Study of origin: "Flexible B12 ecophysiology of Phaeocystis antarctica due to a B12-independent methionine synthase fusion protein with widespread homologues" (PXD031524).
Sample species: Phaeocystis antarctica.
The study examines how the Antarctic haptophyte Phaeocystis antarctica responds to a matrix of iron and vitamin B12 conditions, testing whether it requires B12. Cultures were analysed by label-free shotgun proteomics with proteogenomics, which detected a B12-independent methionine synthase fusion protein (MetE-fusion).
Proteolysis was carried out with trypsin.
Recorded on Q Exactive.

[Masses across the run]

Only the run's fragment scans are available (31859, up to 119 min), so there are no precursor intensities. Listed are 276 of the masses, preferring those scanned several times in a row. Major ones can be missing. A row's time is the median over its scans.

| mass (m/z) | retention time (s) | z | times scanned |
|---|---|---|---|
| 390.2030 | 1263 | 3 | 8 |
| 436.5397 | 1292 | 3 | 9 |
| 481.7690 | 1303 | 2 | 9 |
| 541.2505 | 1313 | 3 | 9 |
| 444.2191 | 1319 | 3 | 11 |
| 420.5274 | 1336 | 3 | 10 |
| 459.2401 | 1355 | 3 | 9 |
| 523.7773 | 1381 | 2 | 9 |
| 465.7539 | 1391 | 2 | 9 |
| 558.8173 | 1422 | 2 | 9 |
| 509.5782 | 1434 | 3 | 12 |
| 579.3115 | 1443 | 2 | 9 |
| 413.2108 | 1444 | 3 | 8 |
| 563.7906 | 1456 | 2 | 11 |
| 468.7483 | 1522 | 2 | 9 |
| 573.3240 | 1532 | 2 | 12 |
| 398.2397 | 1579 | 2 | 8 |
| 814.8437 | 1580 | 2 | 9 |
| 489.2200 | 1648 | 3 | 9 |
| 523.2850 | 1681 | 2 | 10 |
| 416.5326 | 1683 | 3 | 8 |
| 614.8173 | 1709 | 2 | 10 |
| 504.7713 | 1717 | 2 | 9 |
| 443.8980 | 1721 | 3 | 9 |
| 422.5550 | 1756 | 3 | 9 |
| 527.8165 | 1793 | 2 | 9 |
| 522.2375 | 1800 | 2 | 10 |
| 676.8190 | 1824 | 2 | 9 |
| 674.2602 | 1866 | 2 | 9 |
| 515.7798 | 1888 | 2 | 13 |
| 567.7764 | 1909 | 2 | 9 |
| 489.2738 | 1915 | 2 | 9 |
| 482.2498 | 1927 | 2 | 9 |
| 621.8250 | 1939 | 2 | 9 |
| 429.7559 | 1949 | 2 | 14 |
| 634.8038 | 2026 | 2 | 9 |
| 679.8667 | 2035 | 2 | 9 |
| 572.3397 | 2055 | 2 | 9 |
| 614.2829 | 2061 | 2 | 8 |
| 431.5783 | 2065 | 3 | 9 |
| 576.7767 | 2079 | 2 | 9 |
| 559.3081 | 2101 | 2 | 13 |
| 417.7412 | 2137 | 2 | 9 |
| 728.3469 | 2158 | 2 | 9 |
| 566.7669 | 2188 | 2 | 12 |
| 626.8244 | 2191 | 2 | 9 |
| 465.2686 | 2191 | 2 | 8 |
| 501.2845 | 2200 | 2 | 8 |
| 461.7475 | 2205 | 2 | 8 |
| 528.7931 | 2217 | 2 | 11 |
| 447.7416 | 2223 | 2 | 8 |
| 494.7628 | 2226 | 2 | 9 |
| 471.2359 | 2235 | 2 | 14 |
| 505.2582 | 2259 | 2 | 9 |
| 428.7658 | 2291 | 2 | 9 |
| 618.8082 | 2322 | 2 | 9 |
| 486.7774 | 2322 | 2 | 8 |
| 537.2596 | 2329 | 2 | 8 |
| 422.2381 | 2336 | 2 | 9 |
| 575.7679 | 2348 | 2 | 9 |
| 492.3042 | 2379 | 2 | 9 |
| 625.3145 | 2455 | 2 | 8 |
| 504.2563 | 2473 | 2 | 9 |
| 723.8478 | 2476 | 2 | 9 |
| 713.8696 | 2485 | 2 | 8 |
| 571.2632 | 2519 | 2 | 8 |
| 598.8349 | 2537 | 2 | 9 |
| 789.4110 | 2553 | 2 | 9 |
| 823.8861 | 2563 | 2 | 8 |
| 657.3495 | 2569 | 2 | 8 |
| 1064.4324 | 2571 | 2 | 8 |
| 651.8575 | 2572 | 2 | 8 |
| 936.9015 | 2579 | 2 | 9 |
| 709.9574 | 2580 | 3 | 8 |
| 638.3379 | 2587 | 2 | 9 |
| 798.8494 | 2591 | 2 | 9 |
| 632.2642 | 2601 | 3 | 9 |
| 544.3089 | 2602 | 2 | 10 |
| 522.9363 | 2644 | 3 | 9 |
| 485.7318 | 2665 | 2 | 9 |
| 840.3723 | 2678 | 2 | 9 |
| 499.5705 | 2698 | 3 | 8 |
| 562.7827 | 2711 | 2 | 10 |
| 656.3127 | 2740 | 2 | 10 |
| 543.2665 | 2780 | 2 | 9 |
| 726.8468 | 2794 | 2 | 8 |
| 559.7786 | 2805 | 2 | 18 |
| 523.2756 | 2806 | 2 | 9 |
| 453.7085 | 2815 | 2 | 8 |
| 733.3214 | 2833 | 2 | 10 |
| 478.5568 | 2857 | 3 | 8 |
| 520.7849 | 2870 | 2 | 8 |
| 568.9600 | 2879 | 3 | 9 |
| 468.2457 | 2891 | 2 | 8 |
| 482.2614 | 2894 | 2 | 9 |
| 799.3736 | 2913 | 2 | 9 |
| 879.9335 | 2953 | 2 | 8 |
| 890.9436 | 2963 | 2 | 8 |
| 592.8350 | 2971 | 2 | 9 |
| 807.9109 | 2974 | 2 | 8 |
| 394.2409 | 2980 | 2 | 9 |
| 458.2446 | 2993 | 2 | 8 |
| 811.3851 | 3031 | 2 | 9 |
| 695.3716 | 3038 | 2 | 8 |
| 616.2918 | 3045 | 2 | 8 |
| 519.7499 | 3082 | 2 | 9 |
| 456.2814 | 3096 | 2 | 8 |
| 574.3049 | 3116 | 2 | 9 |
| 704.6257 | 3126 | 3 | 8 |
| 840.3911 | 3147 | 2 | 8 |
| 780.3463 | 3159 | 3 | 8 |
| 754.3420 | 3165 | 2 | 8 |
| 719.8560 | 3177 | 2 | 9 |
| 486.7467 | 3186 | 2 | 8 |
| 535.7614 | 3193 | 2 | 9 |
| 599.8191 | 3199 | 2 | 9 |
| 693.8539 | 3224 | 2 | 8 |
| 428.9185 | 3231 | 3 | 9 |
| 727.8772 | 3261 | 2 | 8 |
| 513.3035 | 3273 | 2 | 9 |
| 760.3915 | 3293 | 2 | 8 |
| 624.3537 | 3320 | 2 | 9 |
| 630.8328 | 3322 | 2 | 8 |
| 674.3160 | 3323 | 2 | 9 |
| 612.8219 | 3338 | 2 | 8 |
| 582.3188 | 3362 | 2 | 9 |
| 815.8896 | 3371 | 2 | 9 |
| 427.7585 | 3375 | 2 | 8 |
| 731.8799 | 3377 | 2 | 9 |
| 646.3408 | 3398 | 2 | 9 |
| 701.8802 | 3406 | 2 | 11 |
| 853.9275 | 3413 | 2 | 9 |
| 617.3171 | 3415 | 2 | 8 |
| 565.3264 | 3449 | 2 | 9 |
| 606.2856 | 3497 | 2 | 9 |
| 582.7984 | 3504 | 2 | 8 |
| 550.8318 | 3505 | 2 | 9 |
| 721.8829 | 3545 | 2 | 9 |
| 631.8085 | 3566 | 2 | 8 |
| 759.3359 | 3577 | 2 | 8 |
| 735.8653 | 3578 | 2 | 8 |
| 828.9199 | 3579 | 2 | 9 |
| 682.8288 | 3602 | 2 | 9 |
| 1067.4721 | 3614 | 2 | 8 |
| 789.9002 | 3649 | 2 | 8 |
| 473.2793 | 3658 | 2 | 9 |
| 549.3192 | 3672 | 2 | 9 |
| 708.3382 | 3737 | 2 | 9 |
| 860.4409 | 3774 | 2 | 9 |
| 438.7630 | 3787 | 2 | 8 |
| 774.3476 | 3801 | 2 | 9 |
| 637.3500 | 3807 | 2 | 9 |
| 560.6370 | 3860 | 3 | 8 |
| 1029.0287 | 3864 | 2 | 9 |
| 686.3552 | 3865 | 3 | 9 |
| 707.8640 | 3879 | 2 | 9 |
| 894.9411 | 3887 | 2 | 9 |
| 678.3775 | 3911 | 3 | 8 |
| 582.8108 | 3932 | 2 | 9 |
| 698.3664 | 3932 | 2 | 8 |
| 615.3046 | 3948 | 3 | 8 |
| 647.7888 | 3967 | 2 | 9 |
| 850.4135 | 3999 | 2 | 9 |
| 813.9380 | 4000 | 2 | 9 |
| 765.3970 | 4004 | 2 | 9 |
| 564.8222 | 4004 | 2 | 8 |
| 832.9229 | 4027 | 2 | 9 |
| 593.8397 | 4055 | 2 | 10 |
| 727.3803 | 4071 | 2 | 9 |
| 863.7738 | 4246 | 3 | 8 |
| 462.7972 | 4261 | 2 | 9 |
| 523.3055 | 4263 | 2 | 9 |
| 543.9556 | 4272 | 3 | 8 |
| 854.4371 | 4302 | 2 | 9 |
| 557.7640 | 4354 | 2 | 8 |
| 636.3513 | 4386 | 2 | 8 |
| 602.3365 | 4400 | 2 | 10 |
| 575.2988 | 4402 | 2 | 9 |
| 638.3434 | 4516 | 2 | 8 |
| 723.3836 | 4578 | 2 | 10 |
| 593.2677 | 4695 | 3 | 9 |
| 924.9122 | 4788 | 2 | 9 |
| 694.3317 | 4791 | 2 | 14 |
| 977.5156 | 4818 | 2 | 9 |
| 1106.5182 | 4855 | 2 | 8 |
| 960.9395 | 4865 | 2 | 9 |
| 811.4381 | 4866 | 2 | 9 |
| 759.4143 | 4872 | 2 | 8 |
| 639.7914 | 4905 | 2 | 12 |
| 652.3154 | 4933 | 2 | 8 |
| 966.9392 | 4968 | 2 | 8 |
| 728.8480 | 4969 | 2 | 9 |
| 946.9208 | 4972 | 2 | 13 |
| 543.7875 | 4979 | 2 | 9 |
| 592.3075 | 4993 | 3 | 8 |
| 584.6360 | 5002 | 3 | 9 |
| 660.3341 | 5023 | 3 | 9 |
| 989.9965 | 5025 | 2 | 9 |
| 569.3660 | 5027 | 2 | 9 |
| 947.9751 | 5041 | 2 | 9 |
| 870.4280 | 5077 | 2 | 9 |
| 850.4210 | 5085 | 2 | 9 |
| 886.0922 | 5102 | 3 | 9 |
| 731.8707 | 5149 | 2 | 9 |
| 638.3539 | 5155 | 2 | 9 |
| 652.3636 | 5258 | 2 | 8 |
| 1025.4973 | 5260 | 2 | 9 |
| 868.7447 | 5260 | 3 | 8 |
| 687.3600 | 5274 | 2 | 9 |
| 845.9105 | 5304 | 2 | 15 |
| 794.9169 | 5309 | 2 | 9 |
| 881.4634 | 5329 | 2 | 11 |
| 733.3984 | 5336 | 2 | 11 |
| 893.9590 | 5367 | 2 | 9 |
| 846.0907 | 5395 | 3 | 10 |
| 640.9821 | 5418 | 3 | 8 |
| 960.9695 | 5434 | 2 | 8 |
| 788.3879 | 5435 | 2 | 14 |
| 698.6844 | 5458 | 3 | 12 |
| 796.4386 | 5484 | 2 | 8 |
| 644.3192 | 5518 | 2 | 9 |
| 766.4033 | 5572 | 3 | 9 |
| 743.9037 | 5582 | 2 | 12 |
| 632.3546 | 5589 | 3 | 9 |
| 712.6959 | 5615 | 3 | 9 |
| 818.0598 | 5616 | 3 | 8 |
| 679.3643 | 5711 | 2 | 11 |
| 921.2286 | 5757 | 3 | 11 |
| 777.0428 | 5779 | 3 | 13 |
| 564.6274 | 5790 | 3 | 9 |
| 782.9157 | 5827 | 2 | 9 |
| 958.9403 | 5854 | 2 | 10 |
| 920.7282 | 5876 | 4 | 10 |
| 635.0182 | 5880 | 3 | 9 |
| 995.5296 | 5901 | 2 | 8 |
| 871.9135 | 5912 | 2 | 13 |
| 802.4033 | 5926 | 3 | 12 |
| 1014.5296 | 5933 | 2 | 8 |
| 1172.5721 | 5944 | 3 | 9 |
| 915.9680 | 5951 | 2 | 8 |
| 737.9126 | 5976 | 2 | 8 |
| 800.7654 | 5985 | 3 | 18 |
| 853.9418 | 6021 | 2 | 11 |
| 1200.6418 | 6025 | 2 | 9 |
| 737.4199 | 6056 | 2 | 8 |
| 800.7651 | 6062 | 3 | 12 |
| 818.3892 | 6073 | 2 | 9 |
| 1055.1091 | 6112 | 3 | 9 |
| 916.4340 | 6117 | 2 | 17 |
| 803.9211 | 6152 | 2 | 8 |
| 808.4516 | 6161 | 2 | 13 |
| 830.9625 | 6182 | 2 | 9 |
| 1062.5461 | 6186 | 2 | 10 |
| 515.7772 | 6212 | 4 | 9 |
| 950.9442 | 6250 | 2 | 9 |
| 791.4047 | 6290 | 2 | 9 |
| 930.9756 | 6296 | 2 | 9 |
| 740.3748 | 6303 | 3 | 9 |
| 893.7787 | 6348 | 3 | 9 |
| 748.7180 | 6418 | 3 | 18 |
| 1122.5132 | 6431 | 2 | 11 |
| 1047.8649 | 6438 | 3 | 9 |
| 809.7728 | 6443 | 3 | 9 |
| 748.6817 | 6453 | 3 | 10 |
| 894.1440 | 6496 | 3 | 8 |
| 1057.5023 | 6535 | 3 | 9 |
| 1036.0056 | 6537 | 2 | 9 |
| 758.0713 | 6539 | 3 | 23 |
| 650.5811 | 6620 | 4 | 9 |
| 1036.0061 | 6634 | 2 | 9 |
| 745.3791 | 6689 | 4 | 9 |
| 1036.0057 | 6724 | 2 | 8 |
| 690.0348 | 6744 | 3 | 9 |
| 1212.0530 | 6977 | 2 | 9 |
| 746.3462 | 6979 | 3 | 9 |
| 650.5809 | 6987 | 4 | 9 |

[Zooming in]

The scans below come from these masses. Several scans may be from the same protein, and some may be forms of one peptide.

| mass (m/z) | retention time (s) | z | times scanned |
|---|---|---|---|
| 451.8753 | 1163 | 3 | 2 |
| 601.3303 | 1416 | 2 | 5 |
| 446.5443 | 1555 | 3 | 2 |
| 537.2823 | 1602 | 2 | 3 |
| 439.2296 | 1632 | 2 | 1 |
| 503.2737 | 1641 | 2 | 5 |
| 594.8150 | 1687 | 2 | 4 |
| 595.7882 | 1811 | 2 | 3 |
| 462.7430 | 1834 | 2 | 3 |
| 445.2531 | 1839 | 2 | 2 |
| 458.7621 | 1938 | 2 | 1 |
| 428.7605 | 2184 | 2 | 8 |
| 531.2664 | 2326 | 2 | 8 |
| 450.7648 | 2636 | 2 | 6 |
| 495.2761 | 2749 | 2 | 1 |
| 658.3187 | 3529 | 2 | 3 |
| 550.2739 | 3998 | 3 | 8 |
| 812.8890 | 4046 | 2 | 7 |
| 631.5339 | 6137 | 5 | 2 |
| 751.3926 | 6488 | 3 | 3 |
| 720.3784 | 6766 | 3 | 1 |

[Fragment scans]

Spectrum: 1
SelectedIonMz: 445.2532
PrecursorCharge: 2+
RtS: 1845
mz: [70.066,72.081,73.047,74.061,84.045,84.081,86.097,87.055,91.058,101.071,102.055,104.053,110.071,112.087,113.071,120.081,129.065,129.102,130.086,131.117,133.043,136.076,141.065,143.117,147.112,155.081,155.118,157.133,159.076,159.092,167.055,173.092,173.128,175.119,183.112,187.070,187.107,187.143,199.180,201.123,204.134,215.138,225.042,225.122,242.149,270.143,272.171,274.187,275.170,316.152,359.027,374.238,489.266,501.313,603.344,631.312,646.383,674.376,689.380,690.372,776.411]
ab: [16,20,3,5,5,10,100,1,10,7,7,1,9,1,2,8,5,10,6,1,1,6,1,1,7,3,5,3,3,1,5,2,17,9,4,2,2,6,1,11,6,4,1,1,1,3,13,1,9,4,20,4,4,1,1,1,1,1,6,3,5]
Possible peptides: {"LSSLDVAGK": "secure, 99%"}
Fragment ions: 72.081 -> V immonium, 84.081 -> K-NH3 immonium, 86.097 -> L/I immonium, 101.071 -> internal AG-CO, 129.065 -> internal AG, 129.102 -> y1-H2O, 130.086 -> y1-NH3, 147.112 -> y1, 173.128 -> a2, 183.112 -> b2-H2O, 187.107 -> y2-NH3, 201.123 -> b2, 204.134 -> y2, 270.143 -> b3-H2O, 275.170 -> y3, 316.152 -> internal SLD, 374.238 -> y4, 489.266 -> y5, 689.380 -> y7, 776.411 -> y8

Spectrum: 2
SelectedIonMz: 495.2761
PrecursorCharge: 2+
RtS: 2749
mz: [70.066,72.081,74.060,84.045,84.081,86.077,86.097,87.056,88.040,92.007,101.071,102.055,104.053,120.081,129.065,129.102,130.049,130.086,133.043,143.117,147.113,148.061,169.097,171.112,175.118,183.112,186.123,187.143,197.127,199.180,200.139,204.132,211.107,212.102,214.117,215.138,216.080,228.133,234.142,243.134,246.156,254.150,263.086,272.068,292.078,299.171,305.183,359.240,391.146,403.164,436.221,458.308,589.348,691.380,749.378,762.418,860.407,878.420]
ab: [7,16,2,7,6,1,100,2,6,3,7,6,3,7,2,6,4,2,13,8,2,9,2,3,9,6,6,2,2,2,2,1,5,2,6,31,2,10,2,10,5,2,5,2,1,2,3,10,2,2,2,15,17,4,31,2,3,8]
Possible peptides: {"LNAAAIMASK": "secure, 99%"}
Fragment ions: 84.081 -> K-NH3 immonium, 86.097 -> L/I immonium, 87.056 -> N immonium, 104.053 -> M immonium, 129.102 -> y1-H2O, 130.086 -> y1-NH3, 147.113 -> y1, 200.139 -> a2, 211.107 -> b2-NH3, 214.117 -> internal AAA, 228.133 -> b2, 234.142 -> y2, 299.171 -> b3, 305.183 -> y3, 436.221 -> y4, 691.380 -> y7, 762.418 -> y8

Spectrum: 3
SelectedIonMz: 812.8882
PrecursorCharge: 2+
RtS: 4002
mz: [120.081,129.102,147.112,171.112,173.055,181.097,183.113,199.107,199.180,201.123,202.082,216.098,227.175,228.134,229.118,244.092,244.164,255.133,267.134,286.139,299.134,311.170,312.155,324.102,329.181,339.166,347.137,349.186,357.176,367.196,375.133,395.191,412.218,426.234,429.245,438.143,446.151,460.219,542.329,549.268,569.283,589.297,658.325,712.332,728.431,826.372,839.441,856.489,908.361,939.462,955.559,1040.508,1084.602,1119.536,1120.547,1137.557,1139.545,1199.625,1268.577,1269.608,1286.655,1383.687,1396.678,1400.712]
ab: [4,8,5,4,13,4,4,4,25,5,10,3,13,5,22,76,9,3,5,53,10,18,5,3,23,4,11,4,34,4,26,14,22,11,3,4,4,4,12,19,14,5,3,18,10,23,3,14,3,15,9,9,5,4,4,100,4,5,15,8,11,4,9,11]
Possible peptides: {"IDGAMPTINYC(cam)LEK": "secure, 99%"}
Fragment ions: 129.102 -> y1-H2O, 147.112 -> y1, 171.112 -> internal PT-CO, 173.055 -> internal DG, 181.097 -> internal PT-H2O, 199.107 -> internal PT, 201.123 -> a2, 228.134 -> internal IN, 229.118 -> b2, 244.092 -> internal DGA, 286.139 -> b3, 324.102 -> internal YC(cam), 329.181 -> a4, 339.166 -> b4-H2O, 357.176 -> b4, 375.133 -> internal DGAM, 426.234 -> internal PTIN, 438.143 -> internal NYC(cam), 549.268 -> y4, 569.283 -> y9 2+, 589.297 -> internal PTINY, 712.332 -> y5, 826.372 -> y6, 939.462 -> y7, 1040.508 -> y8, 1137.557 -> y9

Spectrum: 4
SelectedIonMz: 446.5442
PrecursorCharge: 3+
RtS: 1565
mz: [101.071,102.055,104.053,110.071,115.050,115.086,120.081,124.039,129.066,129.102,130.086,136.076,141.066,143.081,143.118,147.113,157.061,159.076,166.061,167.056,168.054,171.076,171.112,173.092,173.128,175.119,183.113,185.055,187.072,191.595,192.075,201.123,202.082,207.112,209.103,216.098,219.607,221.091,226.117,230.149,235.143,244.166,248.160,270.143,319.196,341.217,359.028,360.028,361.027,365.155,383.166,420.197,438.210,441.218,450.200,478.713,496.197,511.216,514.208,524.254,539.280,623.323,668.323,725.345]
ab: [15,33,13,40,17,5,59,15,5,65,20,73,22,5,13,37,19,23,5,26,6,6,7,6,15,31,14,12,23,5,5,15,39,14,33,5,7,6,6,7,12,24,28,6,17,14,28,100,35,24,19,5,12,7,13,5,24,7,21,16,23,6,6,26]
Possible peptides: {"AHSSMVGEGYATK": "secure, 99%"}
Fragment ions: 102.055 -> E immonium, 104.053 -> M immonium, 110.071 -> H immonium, 129.102 -> y1-H2O, 130.086 -> y1-NH3, 136.076 -> Y immonium, 147.113 -> y1, 209.103 -> b2, 230.149 -> y2-H2O, 248.160 -> y2, 270.143 -> y5 2+, 319.196 -> y3, 365.155 -> b4-H2O, 383.166 -> b4, 496.197 -> b5-H2O, 514.208 -> b5, 539.280 -> y5, 668.323 -> y6, 725.345 -> y7

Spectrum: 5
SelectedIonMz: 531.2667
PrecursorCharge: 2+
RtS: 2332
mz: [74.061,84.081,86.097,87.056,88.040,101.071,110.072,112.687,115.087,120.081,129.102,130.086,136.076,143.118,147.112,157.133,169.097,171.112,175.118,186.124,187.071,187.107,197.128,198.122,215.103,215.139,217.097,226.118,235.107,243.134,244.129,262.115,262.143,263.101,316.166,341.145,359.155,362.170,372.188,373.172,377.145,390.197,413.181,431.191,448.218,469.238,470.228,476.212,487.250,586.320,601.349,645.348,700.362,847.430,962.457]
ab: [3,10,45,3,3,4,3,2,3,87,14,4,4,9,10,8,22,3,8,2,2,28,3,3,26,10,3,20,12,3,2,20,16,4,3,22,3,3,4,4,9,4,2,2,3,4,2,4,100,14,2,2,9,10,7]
Possible peptides: {"VDFNVPQDK": "secure, 99%"}
Fragment ions: 84.081 -> K-NH3 immonium, 87.056 -> N immonium, 88.040 -> D immonium, 101.071 -> Q immonium, 120.081 -> F immonium, 129.102 -> y1-H2O, 130.086 -> y1-NH3, 147.112 -> y1, 187.107 -> a2, 197.128 -> internal VP, 198.122 -> internal PQ-CO, 215.103 -> b2, 226.118 -> internal PQ, 235.107 -> internal DF-CO, 244.129 -> y4 2+, 262.143 -> y2, 263.101 -> internal DF, 341.145 -> internal PQD, 362.170 -> b3, 372.188 -> y3-H2O, 373.172 -> y3-NH3, 377.145 -> internal DFN, 390.197 -> y3, 448.218 -> a4, 469.238 -> y4-H2O, 470.228 -> y4-NH3, 476.212 -> b4, 487.250 -> y4, 586.320 -> y5, 700.362 -> y6, 847.430 -> y7, 962.457 -> y8

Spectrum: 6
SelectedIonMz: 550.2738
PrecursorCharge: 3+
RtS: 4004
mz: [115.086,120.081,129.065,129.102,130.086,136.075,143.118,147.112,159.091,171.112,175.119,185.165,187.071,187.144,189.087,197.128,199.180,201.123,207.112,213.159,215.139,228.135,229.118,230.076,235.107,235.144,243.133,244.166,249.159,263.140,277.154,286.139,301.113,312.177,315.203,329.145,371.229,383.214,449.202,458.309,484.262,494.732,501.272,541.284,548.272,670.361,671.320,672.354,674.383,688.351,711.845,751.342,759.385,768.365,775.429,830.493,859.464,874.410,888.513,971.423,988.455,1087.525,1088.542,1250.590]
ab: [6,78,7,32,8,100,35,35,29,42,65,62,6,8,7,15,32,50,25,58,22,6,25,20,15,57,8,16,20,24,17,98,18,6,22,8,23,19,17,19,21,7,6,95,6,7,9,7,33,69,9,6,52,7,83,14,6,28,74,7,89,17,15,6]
Possible peptides: {"LGDIYVNDAFGTAHR": "secure, 99%"}
Fragment ions: 120.081 -> F immonium, 136.075 -> Y immonium, 143.118 -> a2, 171.112 -> b2, 175.119 -> y1, 187.071 -> internal DA, 201.123 -> internal DI-CO, 229.118 -> internal DI, 230.076 -> internal ND, 235.144 -> internal YV-CO, 249.159 -> internal IY-CO, 263.140 -> internal YV, 277.154 -> internal IY, 286.139 -> b3, 301.113 -> internal NDA, 312.177 -> y2, 329.145 -> internal VND, 383.214 -> y3, 449.202 -> internal GDIY, 484.262 -> y4, 494.732 -> y9 2+, 541.284 -> y5, 671.320 -> y6-NH3, 688.351 -> y6, 759.385 -> y7, 768.365 -> y14 2+, 874.410 -> y8, 971.423 -> y9-NH3, 988.455 -> y9, 1087.525 -> y10, 1250.590 -> y11

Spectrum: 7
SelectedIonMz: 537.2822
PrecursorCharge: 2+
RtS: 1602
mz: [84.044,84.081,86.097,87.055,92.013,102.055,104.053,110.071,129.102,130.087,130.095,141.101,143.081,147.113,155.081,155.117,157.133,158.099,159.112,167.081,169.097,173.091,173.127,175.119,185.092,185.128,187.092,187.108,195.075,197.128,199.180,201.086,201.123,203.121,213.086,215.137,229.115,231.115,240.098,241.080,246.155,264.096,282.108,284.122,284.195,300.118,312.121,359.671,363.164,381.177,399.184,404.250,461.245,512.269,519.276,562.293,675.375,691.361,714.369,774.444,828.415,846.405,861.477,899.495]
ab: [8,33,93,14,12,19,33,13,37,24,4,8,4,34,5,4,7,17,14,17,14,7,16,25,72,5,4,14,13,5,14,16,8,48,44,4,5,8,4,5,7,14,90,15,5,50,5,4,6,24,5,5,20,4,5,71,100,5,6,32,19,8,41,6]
Possible peptides: {"DPSVITNTAR": "secure, 99%"}
Fragment ions: 86.097 -> L/I immonium, 87.055 -> N immonium, 155.081 -> internal TA-H2O, 159.112 -> internal SV-CO, 169.097 -> internal SV-H2O, 173.091 -> internal TA, 175.119 -> y1, 185.092 -> a2, 187.108 -> internal SV, 195.075 -> b2-H2O, 197.128 -> internal IT-H2O, 213.086 -> b2, 215.137 -> internal IT, 246.155 -> y2, 282.108 -> b3-H2O, 300.118 -> b3, 381.177 -> b4-H2O, 399.184 -> b4, 461.245 -> y4, 512.269 -> b5, 562.293 -> y5, 675.375 -> y6, 774.444 -> y7, 861.477 -> y8

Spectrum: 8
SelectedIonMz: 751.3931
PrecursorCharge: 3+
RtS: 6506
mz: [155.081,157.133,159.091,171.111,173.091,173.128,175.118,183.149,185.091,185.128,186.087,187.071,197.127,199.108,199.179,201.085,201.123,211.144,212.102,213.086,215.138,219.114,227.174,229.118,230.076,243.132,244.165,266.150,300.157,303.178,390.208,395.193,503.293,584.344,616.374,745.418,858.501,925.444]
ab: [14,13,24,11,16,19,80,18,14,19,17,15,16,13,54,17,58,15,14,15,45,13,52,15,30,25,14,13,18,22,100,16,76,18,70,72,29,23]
Possible peptides: {"LLEDPPAEESAELLELLSQR": "probable, 90%"}
Fragment ions: 173.091 -> internal AE-CO, 173.128 -> internal LS-CO, 175.118 -> y1, 185.091 -> internal DP-CO, 199.179 -> a2, 201.085 -> internal AE, 201.123 -> internal LS, 213.086 -> internal DP, 215.138 -> internal LE-CO, 227.174 -> b2, 243.132 -> internal LE, 266.150 -> internal PPA, 303.178 -> y2, 390.208 -> y3, 395.193 -> internal PPAE, 503.293 -> y4, 616.374 -> y5, 745.418 -> y6, 858.501 -> y7

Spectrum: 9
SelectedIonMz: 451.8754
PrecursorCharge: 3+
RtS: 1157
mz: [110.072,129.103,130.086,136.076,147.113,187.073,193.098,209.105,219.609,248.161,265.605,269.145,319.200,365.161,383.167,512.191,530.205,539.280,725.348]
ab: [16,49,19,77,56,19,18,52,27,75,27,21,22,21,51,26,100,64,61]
Relative to scan 4, the neutral mass is about 15.99 Da heavier. The peaks in common include that scan's b2, b4, y1, y2, y3, y5 and y7. Moved by the same mass: scan 4's b5 to 530.205.
Possible peptides: {"AHSSM(ox)VGEGYATK": "secure, 99%"}
Fragment ions: 110.072 -> H immonium, 129.103 -> y1-H2O, 130.086 -> y1-NH3, 136.076 -> Y immonium, 147.113 -> y1, 187.073 -> internal GE, 209.105 -> b2, 248.161 -> y2, 265.605 -> b5 2+, 319.200 -> y3, 365.161 -> b4-H2O, 383.167 -> b4, 512.191 -> b5-H2O, 530.205 -> b5, 539.280 -> y5, 725.348 -> y7

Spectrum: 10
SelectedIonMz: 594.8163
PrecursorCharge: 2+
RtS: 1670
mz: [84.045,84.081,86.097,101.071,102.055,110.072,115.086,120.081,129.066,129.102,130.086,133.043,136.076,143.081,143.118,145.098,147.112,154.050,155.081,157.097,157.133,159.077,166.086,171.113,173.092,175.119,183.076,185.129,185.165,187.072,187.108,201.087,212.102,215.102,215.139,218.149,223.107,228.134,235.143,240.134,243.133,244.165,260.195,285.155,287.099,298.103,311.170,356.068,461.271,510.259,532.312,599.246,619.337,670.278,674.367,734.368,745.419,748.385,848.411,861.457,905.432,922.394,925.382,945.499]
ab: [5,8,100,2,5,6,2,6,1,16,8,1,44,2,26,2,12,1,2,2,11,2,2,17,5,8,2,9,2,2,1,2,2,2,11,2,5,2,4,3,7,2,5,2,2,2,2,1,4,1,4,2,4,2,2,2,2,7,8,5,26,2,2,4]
Possible peptides: {"GIIGGGDSATAAAK": "secure, 99%"}
Fragment ions: 84.081 -> K-NH3 immonium, 86.097 -> L/I immonium, 115.086 -> internal AA-CO, 129.102 -> y1-H2O, 130.086 -> y1-NH3, 143.081 -> internal AA, 143.118 -> a2, 145.098 -> internal AT-CO, 147.112 -> y1, 155.081 -> internal AT-H2O, 159.077 -> internal SA, 171.113 -> b2, 173.092 -> internal AT, 218.149 -> y2, 228.134 -> internal IGG, 285.155 -> internal IGGG, 287.099 -> internal GGGD, 461.271 -> y5, 532.312 -> y6, 619.337 -> y7, 734.368 -> y8, 848.411 -> y10, 905.432 -> y11

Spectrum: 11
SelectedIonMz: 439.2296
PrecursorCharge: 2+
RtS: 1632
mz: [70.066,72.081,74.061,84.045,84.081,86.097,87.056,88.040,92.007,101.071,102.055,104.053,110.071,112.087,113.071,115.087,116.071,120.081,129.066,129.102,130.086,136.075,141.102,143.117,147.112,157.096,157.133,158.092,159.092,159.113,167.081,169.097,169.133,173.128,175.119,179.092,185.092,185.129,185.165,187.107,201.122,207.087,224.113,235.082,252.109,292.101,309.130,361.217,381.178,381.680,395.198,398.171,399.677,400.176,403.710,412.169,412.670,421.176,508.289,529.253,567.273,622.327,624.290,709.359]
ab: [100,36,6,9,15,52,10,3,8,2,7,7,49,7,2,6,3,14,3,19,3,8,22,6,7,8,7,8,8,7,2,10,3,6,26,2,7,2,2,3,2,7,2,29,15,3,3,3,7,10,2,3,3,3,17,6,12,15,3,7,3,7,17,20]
Possible peptides: {"APSNFSVR": "secure, 99%"}
Fragment ions: 70.066 -> P immonium, 72.081 -> V immonium, 87.056 -> N immonium, 112.087 -> R-NH3 immonium, 120.081 -> F immonium, 141.102 -> a2, 158.092 -> y1-NH3, 169.097 -> b2, 175.119 -> y1, 361.217 -> y3, 395.198 -> y7-NH3 2+, 403.710 -> y7 2+, 508.289 -> y4, 622.327 -> y5, 709.359 -> y6

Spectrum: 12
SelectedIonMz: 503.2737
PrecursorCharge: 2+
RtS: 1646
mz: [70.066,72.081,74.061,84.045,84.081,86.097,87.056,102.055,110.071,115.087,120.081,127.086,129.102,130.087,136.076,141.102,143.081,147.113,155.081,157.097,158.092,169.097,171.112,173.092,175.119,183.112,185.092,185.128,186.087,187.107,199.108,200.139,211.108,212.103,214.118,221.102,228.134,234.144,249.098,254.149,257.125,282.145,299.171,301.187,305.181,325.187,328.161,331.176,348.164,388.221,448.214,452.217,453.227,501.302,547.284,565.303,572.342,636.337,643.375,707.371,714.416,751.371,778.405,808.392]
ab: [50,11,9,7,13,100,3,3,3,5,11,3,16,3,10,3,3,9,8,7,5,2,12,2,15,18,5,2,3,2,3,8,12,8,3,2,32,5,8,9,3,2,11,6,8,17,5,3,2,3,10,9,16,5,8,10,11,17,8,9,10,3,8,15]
Compared with scan 2, this peptide measures about 16.00 Da heavier. Recurring here: that scan's b2, b3, y1, y2 and y3. Moved by the same mass: scan 2's y4 to 452.217, y7 to 707.371, y8 to 778.405.
Possible peptides: {"LNAAAIM(ox)ASK": "secure, 99%"}
Fragment ions: 84.081 -> K-NH3 immonium, 86.097 -> L/I immonium, 87.056 -> N immonium, 129.102 -> y1-H2O, 130.087 -> y1-NH3, 147.113 -> y1, 200.139 -> a2, 211.108 -> b2-NH3, 214.118 -> internal AAA, 228.134 -> b2, 234.144 -> y2, 257.125 -> internal NAA, 282.145 -> b3-NH3, 299.171 -> b3, 305.181 -> y3, 328.161 -> internal NAAA, 388.221 -> y4-CH4SO, 452.217 -> y4, 501.302 -> y5-CH4SO, 547.284 -> y5-H2O, 565.303 -> y5, 572.342 -> y6-CH4SO, 636.337 -> y6, 643.375 -> y7-CH4SO, 707.371 -> y7, 714.416 -> y8-CH4SO, 778.405 -> y8

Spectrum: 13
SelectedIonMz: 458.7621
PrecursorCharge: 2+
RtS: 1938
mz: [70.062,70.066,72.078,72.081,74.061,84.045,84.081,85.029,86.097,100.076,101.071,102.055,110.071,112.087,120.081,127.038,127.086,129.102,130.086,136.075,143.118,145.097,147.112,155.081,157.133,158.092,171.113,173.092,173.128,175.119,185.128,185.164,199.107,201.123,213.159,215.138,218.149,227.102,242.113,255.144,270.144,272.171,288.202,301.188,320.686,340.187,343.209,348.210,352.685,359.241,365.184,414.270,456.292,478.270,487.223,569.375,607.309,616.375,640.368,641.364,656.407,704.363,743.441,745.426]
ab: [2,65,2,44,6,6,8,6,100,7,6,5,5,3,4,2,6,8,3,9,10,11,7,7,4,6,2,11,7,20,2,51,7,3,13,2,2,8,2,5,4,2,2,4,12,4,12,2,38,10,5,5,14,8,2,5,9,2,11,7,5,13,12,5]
Possible peptides: {"IVPEIM(ox)AK": "secure, 99%"}
Fragment ions: 70.066 -> P immonium, 72.081 -> V immonium, 84.045 -> E-H2O immonium, 84.081 -> K-NH3 immonium, 86.097 -> L/I immonium, 102.055 -> E immonium, 129.102 -> y1-H2O, 130.086 -> y1-NH3, 147.112 -> y1, 185.164 -> a2, 199.107 -> internal PE-CO, 201.123 -> y2-NH3, 213.159 -> b2, 218.149 -> y2, 227.102 -> internal PE, 301.188 -> y3-CH4SO, 320.686 -> y6-CH4SO 2+, 340.187 -> internal PEI, 352.685 -> y6 2+, 365.184 -> y3, 414.270 -> y4-CH4SO, 478.270 -> y4, 487.223 -> internal PEIM(ox), 607.309 -> y5, 640.368 -> y6-CH4SO, 704.363 -> y6

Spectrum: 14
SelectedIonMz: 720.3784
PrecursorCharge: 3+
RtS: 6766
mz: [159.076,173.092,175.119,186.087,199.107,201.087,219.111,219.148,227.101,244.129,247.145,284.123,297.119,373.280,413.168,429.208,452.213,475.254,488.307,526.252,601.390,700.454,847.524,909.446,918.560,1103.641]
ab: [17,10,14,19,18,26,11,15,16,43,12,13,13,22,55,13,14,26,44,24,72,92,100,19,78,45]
Possible peptides: {"AATPEGEISAEGQAFVLDLLK": "probable, 90%"}
Fragment ions: 159.076 -> internal SA, 173.092 -> internal AT, 186.087 -> internal GQ, 199.107 -> internal TP, 201.087 -> internal AE, 219.111 -> internal AF, 219.148 -> internal FV-CO, 227.101 -> internal PE, 244.129 -> b3, 247.145 -> internal FV, 284.123 -> internal PEG, 373.280 -> y3, 413.168 -> internal PEGE, 452.213 -> b5-H2O, 475.254 -> internal FVLD, 488.307 -> y4, 526.252 -> internal PEGEI, 601.390 -> y5, 700.454 -> y6, 847.524 -> y7, 918.560 -> y8, 1103.641 -> y10

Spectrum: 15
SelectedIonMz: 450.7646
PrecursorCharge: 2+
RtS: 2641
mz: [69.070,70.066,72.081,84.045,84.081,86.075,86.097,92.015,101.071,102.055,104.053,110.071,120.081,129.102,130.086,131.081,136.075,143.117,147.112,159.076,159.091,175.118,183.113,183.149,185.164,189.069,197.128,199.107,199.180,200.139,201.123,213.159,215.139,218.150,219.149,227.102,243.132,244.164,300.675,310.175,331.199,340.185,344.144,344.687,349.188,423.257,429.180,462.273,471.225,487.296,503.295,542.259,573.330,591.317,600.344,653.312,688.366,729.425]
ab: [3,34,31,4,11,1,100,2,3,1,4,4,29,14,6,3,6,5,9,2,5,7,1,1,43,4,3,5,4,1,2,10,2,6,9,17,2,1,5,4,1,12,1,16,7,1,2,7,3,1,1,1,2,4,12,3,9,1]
Compared with scan 13, the neutral mass is about 16.00 Da lighter. The peaks in common include that scan's b2, y1 and y2. Shifted by that mass, divided by the ion's charge: that scan's y3 to 349.188, y4 to 462.273, y5 to 591.317, y6 to 688.366, y6 2+ to 344.687.
Possible peptides: {"IVPEIMAK": "secure, 99%"}
Fragment ions: 70.066 -> P immonium, 72.081 -> V immonium, 84.045 -> E-H2O immonium, 84.081 -> K-NH3 immonium, 86.097 -> L/I immonium, 102.055 -> E immonium, 104.053 -> M immonium, 129.102 -> y1-H2O, 130.086 -> y1-NH3, 147.112 -> y1, 185.164 -> a2, 197.128 -> internal VP, 199.107 -> internal PE-CO, 200.139 -> y2-H2O, 201.123 -> y2-NH3, 213.159 -> b2, 215.139 -> internal EI-CO, 218.150 -> y2, 227.102 -> internal PE, 243.132 -> internal EI, 340.185 -> internal PEI, 344.687 -> y6 2+, 349.188 -> y3, 462.273 -> y4, 471.225 -> internal PEIM, 542.259 -> internal PEIMA, 591.317 -> y5, 688.366 -> y6

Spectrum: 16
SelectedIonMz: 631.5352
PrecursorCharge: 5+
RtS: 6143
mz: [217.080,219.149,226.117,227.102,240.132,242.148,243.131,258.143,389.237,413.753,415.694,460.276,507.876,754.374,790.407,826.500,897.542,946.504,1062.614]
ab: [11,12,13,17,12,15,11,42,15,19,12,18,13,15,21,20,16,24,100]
Possible peptides: {"SVVLM(ox)SHLGRPDGTAKPEFSMAPVAVALEK": "outside chance, 30%", "SVVLMSHLGRPDGTAKPEFSM(ox)APVAVALEK": "outside chance, 25%"}
Fragment ions (first sequence): 242.148 -> internal AVA, 258.143 -> y2-H2O, 389.237 -> y3, 413.753 -> y8 2+, 460.276 -> y4, 826.500 -> y8, 897.542 -> y9, 946.504 -> b18 2+

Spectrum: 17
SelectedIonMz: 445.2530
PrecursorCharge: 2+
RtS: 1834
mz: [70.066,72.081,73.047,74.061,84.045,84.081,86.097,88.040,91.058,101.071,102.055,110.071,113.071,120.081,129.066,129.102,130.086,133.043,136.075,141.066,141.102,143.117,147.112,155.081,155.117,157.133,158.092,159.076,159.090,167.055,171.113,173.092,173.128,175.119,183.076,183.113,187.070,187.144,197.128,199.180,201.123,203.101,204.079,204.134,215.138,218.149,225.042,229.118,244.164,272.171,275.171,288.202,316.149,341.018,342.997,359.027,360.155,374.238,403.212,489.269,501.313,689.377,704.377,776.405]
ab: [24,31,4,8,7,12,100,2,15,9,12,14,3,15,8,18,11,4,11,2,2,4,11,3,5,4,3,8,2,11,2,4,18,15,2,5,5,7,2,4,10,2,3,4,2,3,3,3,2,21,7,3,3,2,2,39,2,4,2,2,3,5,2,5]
The same precursor as scan 1 and at about the same time. The peaks in common include scan 1's b2, y1, y2, y3, y4, y5, y7 and y8.
Possible peptides: {"LSSLDVAGK": "probable, 95%"}
Fragment ions: 72.081 -> V immonium, 84.081 -> K-NH3 immonium, 86.097 -> L/I immonium, 88.040 -> D immonium, 129.102 -> y1-H2O, 130.086 -> y1-NH3, 147.112 -> y1, 173.128 -> a2, 183.113 -> b2-H2O, 201.123 -> b2, 204.134 -> y2, 275.171 -> y3, 316.149 -> internal SLD, 374.238 -> y4, 489.269 -> y5, 689.377 -> y7, 776.405 -> y8

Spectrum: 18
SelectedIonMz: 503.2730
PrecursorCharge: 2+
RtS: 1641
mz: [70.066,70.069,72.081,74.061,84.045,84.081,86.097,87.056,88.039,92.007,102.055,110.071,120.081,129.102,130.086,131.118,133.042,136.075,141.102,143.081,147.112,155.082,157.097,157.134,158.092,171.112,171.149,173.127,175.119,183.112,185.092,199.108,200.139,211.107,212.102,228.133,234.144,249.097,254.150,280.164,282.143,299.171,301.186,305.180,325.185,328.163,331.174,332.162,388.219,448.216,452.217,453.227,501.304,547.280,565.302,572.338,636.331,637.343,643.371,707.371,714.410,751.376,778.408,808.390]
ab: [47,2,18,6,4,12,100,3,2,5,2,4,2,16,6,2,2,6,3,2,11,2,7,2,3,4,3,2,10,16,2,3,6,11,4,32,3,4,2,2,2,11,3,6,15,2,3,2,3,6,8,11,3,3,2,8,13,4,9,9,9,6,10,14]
Same precursor as scan 12 and at about the same time. Shared peaks include scan 12's y1, y2, y3, y4, y5, y6, y7 and y8.
Possible peptides: {"LNAAAIM(ox)ASK": "secure, 99%"}
Fragment ions: 84.081 -> K-NH3 immonium, 86.097 -> L/I immonium, 87.056 -> N immonium, 129.102 -> y1-H2O, 130.086 -> y1-NH3, 143.081 -> internal AA, 147.112 -> y1, 200.139 -> a2, 211.107 -> b2-NH3, 228.133 -> b2, 234.144 -> y2, 282.143 -> b3-NH3, 299.171 -> b3, 305.180 -> y3, 332.162 -> internal AIM(ox), 388.219 -> y4-CH4SO, 452.217 -> y4, 501.304 -> y5-CH4SO, 565.302 -> y5, 572.338 -> y6-CH4SO, 636.331 -> y6, 643.371 -> y7-CH4SO, 707.371 -> y7, 714.410 -> y8-CH4SO, 778.408 -> y8

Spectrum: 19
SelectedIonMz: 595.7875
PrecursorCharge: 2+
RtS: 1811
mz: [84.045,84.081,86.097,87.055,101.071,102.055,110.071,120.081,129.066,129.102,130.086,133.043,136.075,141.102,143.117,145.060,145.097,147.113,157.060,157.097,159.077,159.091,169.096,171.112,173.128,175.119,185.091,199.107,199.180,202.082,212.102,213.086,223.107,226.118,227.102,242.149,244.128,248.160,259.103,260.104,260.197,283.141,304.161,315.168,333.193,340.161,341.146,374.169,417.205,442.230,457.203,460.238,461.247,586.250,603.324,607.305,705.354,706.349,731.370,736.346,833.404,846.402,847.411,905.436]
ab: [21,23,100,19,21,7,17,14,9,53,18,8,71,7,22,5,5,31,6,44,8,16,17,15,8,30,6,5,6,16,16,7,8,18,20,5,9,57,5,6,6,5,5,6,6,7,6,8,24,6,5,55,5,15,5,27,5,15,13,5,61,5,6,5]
Possible peptides: {"VGSNPEFPDTK": "secure, 99%"}
Fragment ions: 84.045 -> E-H2O immonium, 84.081 -> K-NH3 immonium, 87.055 -> N immonium, 102.055 -> E immonium, 120.081 -> F immonium, 129.102 -> a2, 130.086 -> y1-NH3, 145.060 -> internal GS, 147.113 -> y1, 157.097 -> b2, 185.091 -> internal PD-CO, 199.107 -> internal PE-CO, 202.082 -> internal SN, 212.102 -> internal NP, 213.086 -> internal PD, 226.118 -> b3-H2O, 227.102 -> internal PE, 244.128 -> b3, 248.160 -> y2, 259.103 -> internal GSN, 304.161 -> y5 2+, 340.161 -> b4-H2O, 341.146 -> b4-NH3, 374.169 -> internal PEF, 417.205 -> y7 2+, 442.230 -> y4-H2O, 460.238 -> y4, 586.250 -> internal PEFPD, 607.305 -> y5, 736.346 -> y6, 833.404 -> y7

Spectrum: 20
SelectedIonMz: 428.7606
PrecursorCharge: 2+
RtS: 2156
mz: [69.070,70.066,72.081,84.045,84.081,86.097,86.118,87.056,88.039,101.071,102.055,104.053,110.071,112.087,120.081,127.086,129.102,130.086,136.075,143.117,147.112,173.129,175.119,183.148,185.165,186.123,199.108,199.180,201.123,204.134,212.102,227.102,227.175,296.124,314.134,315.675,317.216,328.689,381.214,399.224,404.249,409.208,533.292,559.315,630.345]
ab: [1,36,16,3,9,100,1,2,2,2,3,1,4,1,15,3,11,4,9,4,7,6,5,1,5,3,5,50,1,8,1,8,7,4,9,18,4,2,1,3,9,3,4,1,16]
Possible peptides: {"LIPESIGK": "secure, 99%"}
Fragment ions: 70.066 -> P immonium, 84.045 -> E-H2O immonium, 84.081 -> K-NH3 immonium, 86.097 -> L/I immonium, 102.055 -> E immonium, 129.102 -> y1-H2O, 130.086 -> y1-NH3, 147.112 -> y1, 173.129 -> internal SI-CO, 186.123 -> y2-H2O, 199.108 -> internal PE-CO, 199.180 -> a2, 201.123 -> internal SI, 204.134 -> y2, 227.102 -> internal PE, 227.175 -> b2, 296.124 -> internal PES-H2O, 314.134 -> internal PES, 315.675 -> y6 2+, 317.216 -> y3, 404.249 -> y4, 533.292 -> y5, 630.345 -> y6

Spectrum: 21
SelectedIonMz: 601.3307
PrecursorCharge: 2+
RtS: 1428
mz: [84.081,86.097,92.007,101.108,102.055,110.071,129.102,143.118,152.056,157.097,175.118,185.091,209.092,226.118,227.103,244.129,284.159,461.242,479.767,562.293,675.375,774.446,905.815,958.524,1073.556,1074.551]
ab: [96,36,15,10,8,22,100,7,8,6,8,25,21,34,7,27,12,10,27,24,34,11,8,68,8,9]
Against scan 7, the neutral mass is about 128.10 Da heavier. Recurring here: that scan's y1, y4, y5, y6 and y7.
Possible peptides: {"KDPSVITNTAR": "secure, 99%"}
Fragment ions: 84.081 -> K-NH3 immonium, 86.097 -> L/I immonium, 101.108 -> a1, 157.097 -> internal PS-CO, 175.118 -> y1, 185.091 -> internal PS, 226.118 -> b2-H2O, 227.103 -> b2-NH3, 244.129 -> b2, 284.159 -> internal PSV, 461.242 -> y4, 479.767 -> y9 2+, 562.293 -> y5, 675.375 -> y6, 774.446 -> y7, 958.524 -> y9, 1073.556 -> y10, 1074.551 -> y10 M+1

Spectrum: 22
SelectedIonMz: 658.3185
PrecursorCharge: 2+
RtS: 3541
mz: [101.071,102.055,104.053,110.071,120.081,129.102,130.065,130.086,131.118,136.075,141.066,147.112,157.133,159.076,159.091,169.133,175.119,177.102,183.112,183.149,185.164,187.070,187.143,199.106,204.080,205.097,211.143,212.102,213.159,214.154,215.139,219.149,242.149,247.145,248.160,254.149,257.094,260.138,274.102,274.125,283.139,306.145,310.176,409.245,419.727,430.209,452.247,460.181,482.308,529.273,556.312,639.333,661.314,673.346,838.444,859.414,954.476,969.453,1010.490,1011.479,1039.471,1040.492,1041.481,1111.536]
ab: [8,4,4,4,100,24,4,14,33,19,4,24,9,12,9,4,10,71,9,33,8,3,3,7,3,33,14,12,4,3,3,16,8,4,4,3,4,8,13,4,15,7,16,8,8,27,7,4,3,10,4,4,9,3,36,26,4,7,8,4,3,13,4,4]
Possible peptides: {"GFTGDPNAFVYK": "secure, 99%"}
Fragment ions: 120.081 -> F immonium, 129.102 -> y1-H2O, 130.086 -> y1-NH3, 136.075 -> Y immonium, 141.066 -> internal TG-H2O, 147.112 -> y1, 159.076 -> internal TG, 177.102 -> a2, 205.097 -> b2, 212.102 -> internal PN, 219.149 -> internal FV-CO, 247.145 -> internal FV, 274.102 -> internal TGD, 283.139 -> internal PNA, 306.145 -> b3, 310.176 -> y2, 409.245 -> y3, 419.727 -> y7 2+, 430.209 -> internal PNAF, 460.181 -> b5-H2O, 529.273 -> internal PNAFV, 556.312 -> y4, 838.444 -> y7, 1010.490 -> y9, 1111.536 -> y10

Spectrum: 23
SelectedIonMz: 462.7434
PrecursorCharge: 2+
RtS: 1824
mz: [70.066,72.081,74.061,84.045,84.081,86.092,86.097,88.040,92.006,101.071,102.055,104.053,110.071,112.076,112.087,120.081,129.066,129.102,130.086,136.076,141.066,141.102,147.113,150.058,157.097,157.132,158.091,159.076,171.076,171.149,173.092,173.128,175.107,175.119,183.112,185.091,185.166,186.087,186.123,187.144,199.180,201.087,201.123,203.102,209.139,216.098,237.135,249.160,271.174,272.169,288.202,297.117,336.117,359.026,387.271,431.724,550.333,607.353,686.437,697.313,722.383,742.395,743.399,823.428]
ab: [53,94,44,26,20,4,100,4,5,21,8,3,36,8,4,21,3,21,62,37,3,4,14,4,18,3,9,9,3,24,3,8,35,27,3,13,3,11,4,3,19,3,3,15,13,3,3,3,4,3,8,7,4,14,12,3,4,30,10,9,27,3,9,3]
Possible peptides: {"TTDGYVLR": "secure, 99%"}
Fragment ions: 72.081 -> V immonium, 74.061 -> a1, 86.097 -> L/I immonium, 88.040 -> D immonium, 112.087 -> R-NH3 immonium, 136.076 -> Y immonium, 158.091 -> y1-NH3, 175.107 -> a2, 175.119 -> y1, 185.091 -> b2-H2O, 203.102 -> b2, 271.174 -> y2-NH3, 288.202 -> y2, 336.117 -> internal DGY, 387.271 -> y3, 550.333 -> y4, 607.353 -> y5, 722.383 -> y6, 823.428 -> y7

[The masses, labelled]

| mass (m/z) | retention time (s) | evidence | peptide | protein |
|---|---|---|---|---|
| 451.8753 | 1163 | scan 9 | AHSSM(ox)VGEGYATK | Phosphoglycerate kinase (A0A7S0HER1) |
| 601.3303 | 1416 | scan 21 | KDPSVITNTAR | Phosphoglycerate kinase (A0A7S0HER1) |
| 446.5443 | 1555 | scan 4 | AHSSMVGEGYATK | Phosphoglycerate kinase (A0A7S0HER1) |
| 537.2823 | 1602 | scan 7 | DPSVITNTAR | Phosphoglycerate kinase (A0A7S0HER1) |
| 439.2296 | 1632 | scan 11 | APSNFSVR | Small ribosomal subunit protein eS1 (A0A7S0HQA3) |
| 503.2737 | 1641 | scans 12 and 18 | LNAAAIM(ox)ASK | Phosphoglycerate kinase (A0A7S0HER1) |
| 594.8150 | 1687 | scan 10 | GIIGGGDSATAAAK | a variant or close relative of Phosphoglycerate kinase (A0A7S0HER1) |
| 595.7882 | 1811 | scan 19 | VGSNPEFPDTK | HTH La-type RNA-binding domain-containing protein (A0A7S0F0H5) |
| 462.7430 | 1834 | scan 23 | TTDGYVLR | Small ribosomal subunit protein eS1 (A0A7S0HQA3) |
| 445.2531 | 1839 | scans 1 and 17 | LSSLDVAGK | Phosphoglycerate kinase (A0A7S0HER1) |
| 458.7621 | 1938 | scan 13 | IVPEIM(ox)AK | Phosphoglycerate kinase (A0A7S0HER1) |
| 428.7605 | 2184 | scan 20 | LIPESIGK | Small ribosomal subunit protein eS1 (A0A7S0HQA3) |
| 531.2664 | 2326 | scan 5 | VDFNVPQDK | Phosphoglycerate kinase (A0A7S0HER1) |
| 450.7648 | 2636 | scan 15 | IVPEIMAK | Phosphoglycerate kinase (A0A7S0HER1) |
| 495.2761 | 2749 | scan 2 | LNAAAIMASK | Phosphoglycerate kinase (A0A7S0HER1) |
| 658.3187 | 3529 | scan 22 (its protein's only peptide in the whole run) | GFTGDPNAFVYK | Peptidylprolyl isomerase (A0A7S0EC58) (rests on one peptide) |
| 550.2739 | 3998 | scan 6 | LGDIYVNDAFGTAHR | Phosphoglycerate kinase (A0A7S0HER1) |
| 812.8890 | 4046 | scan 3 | IDGAMPTINYC(cam)LEK | Phosphoglycerate kinase (A0A7S0HER1) |
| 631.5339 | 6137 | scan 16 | SVVLM(ox)SHLGRPDGTAKPEFSMAPVAVALEK (only a guess) | Phosphoglycerate kinase (A0A7S0HER1), if the peptide is right |
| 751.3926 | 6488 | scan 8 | LLEDPPAEESAELLELLSQR | aconitate hydratase (A0A7S0HWX6) |
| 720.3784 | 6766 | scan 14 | AATPEGEISAEGQAFVLDLLK | HTH La-type RNA-binding domain-containing protein (A0A7S0F0H5) |

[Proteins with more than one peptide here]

- Scans 1, 2, 3, 4, 5, 6, 7, 9, 10, 12, 13, 15, 17, 18 and 21: 10 peptides of Phosphoglycerate kinase (PANT1444_LOCUS7628, A0A7S0HER1) or of its close relatives. Scan 16 may belong here too.
- Scans 11, 20 and 23: 3 peptides of Small ribosomal subunit protein eS1 (PANT1444_LOCUS15629, A0A7S0HQA3). These scans cover residues 34-41, 129-136 and 188-195 of its 259 residues.
- Scans 14 and 19: 2 peptides of HTH La-type RNA-binding domain-containing protein (PANT1444_LOCUS14113, A0A7S0F0H5). These scans cover residues 181-201 and 219-229 of its 390 residues.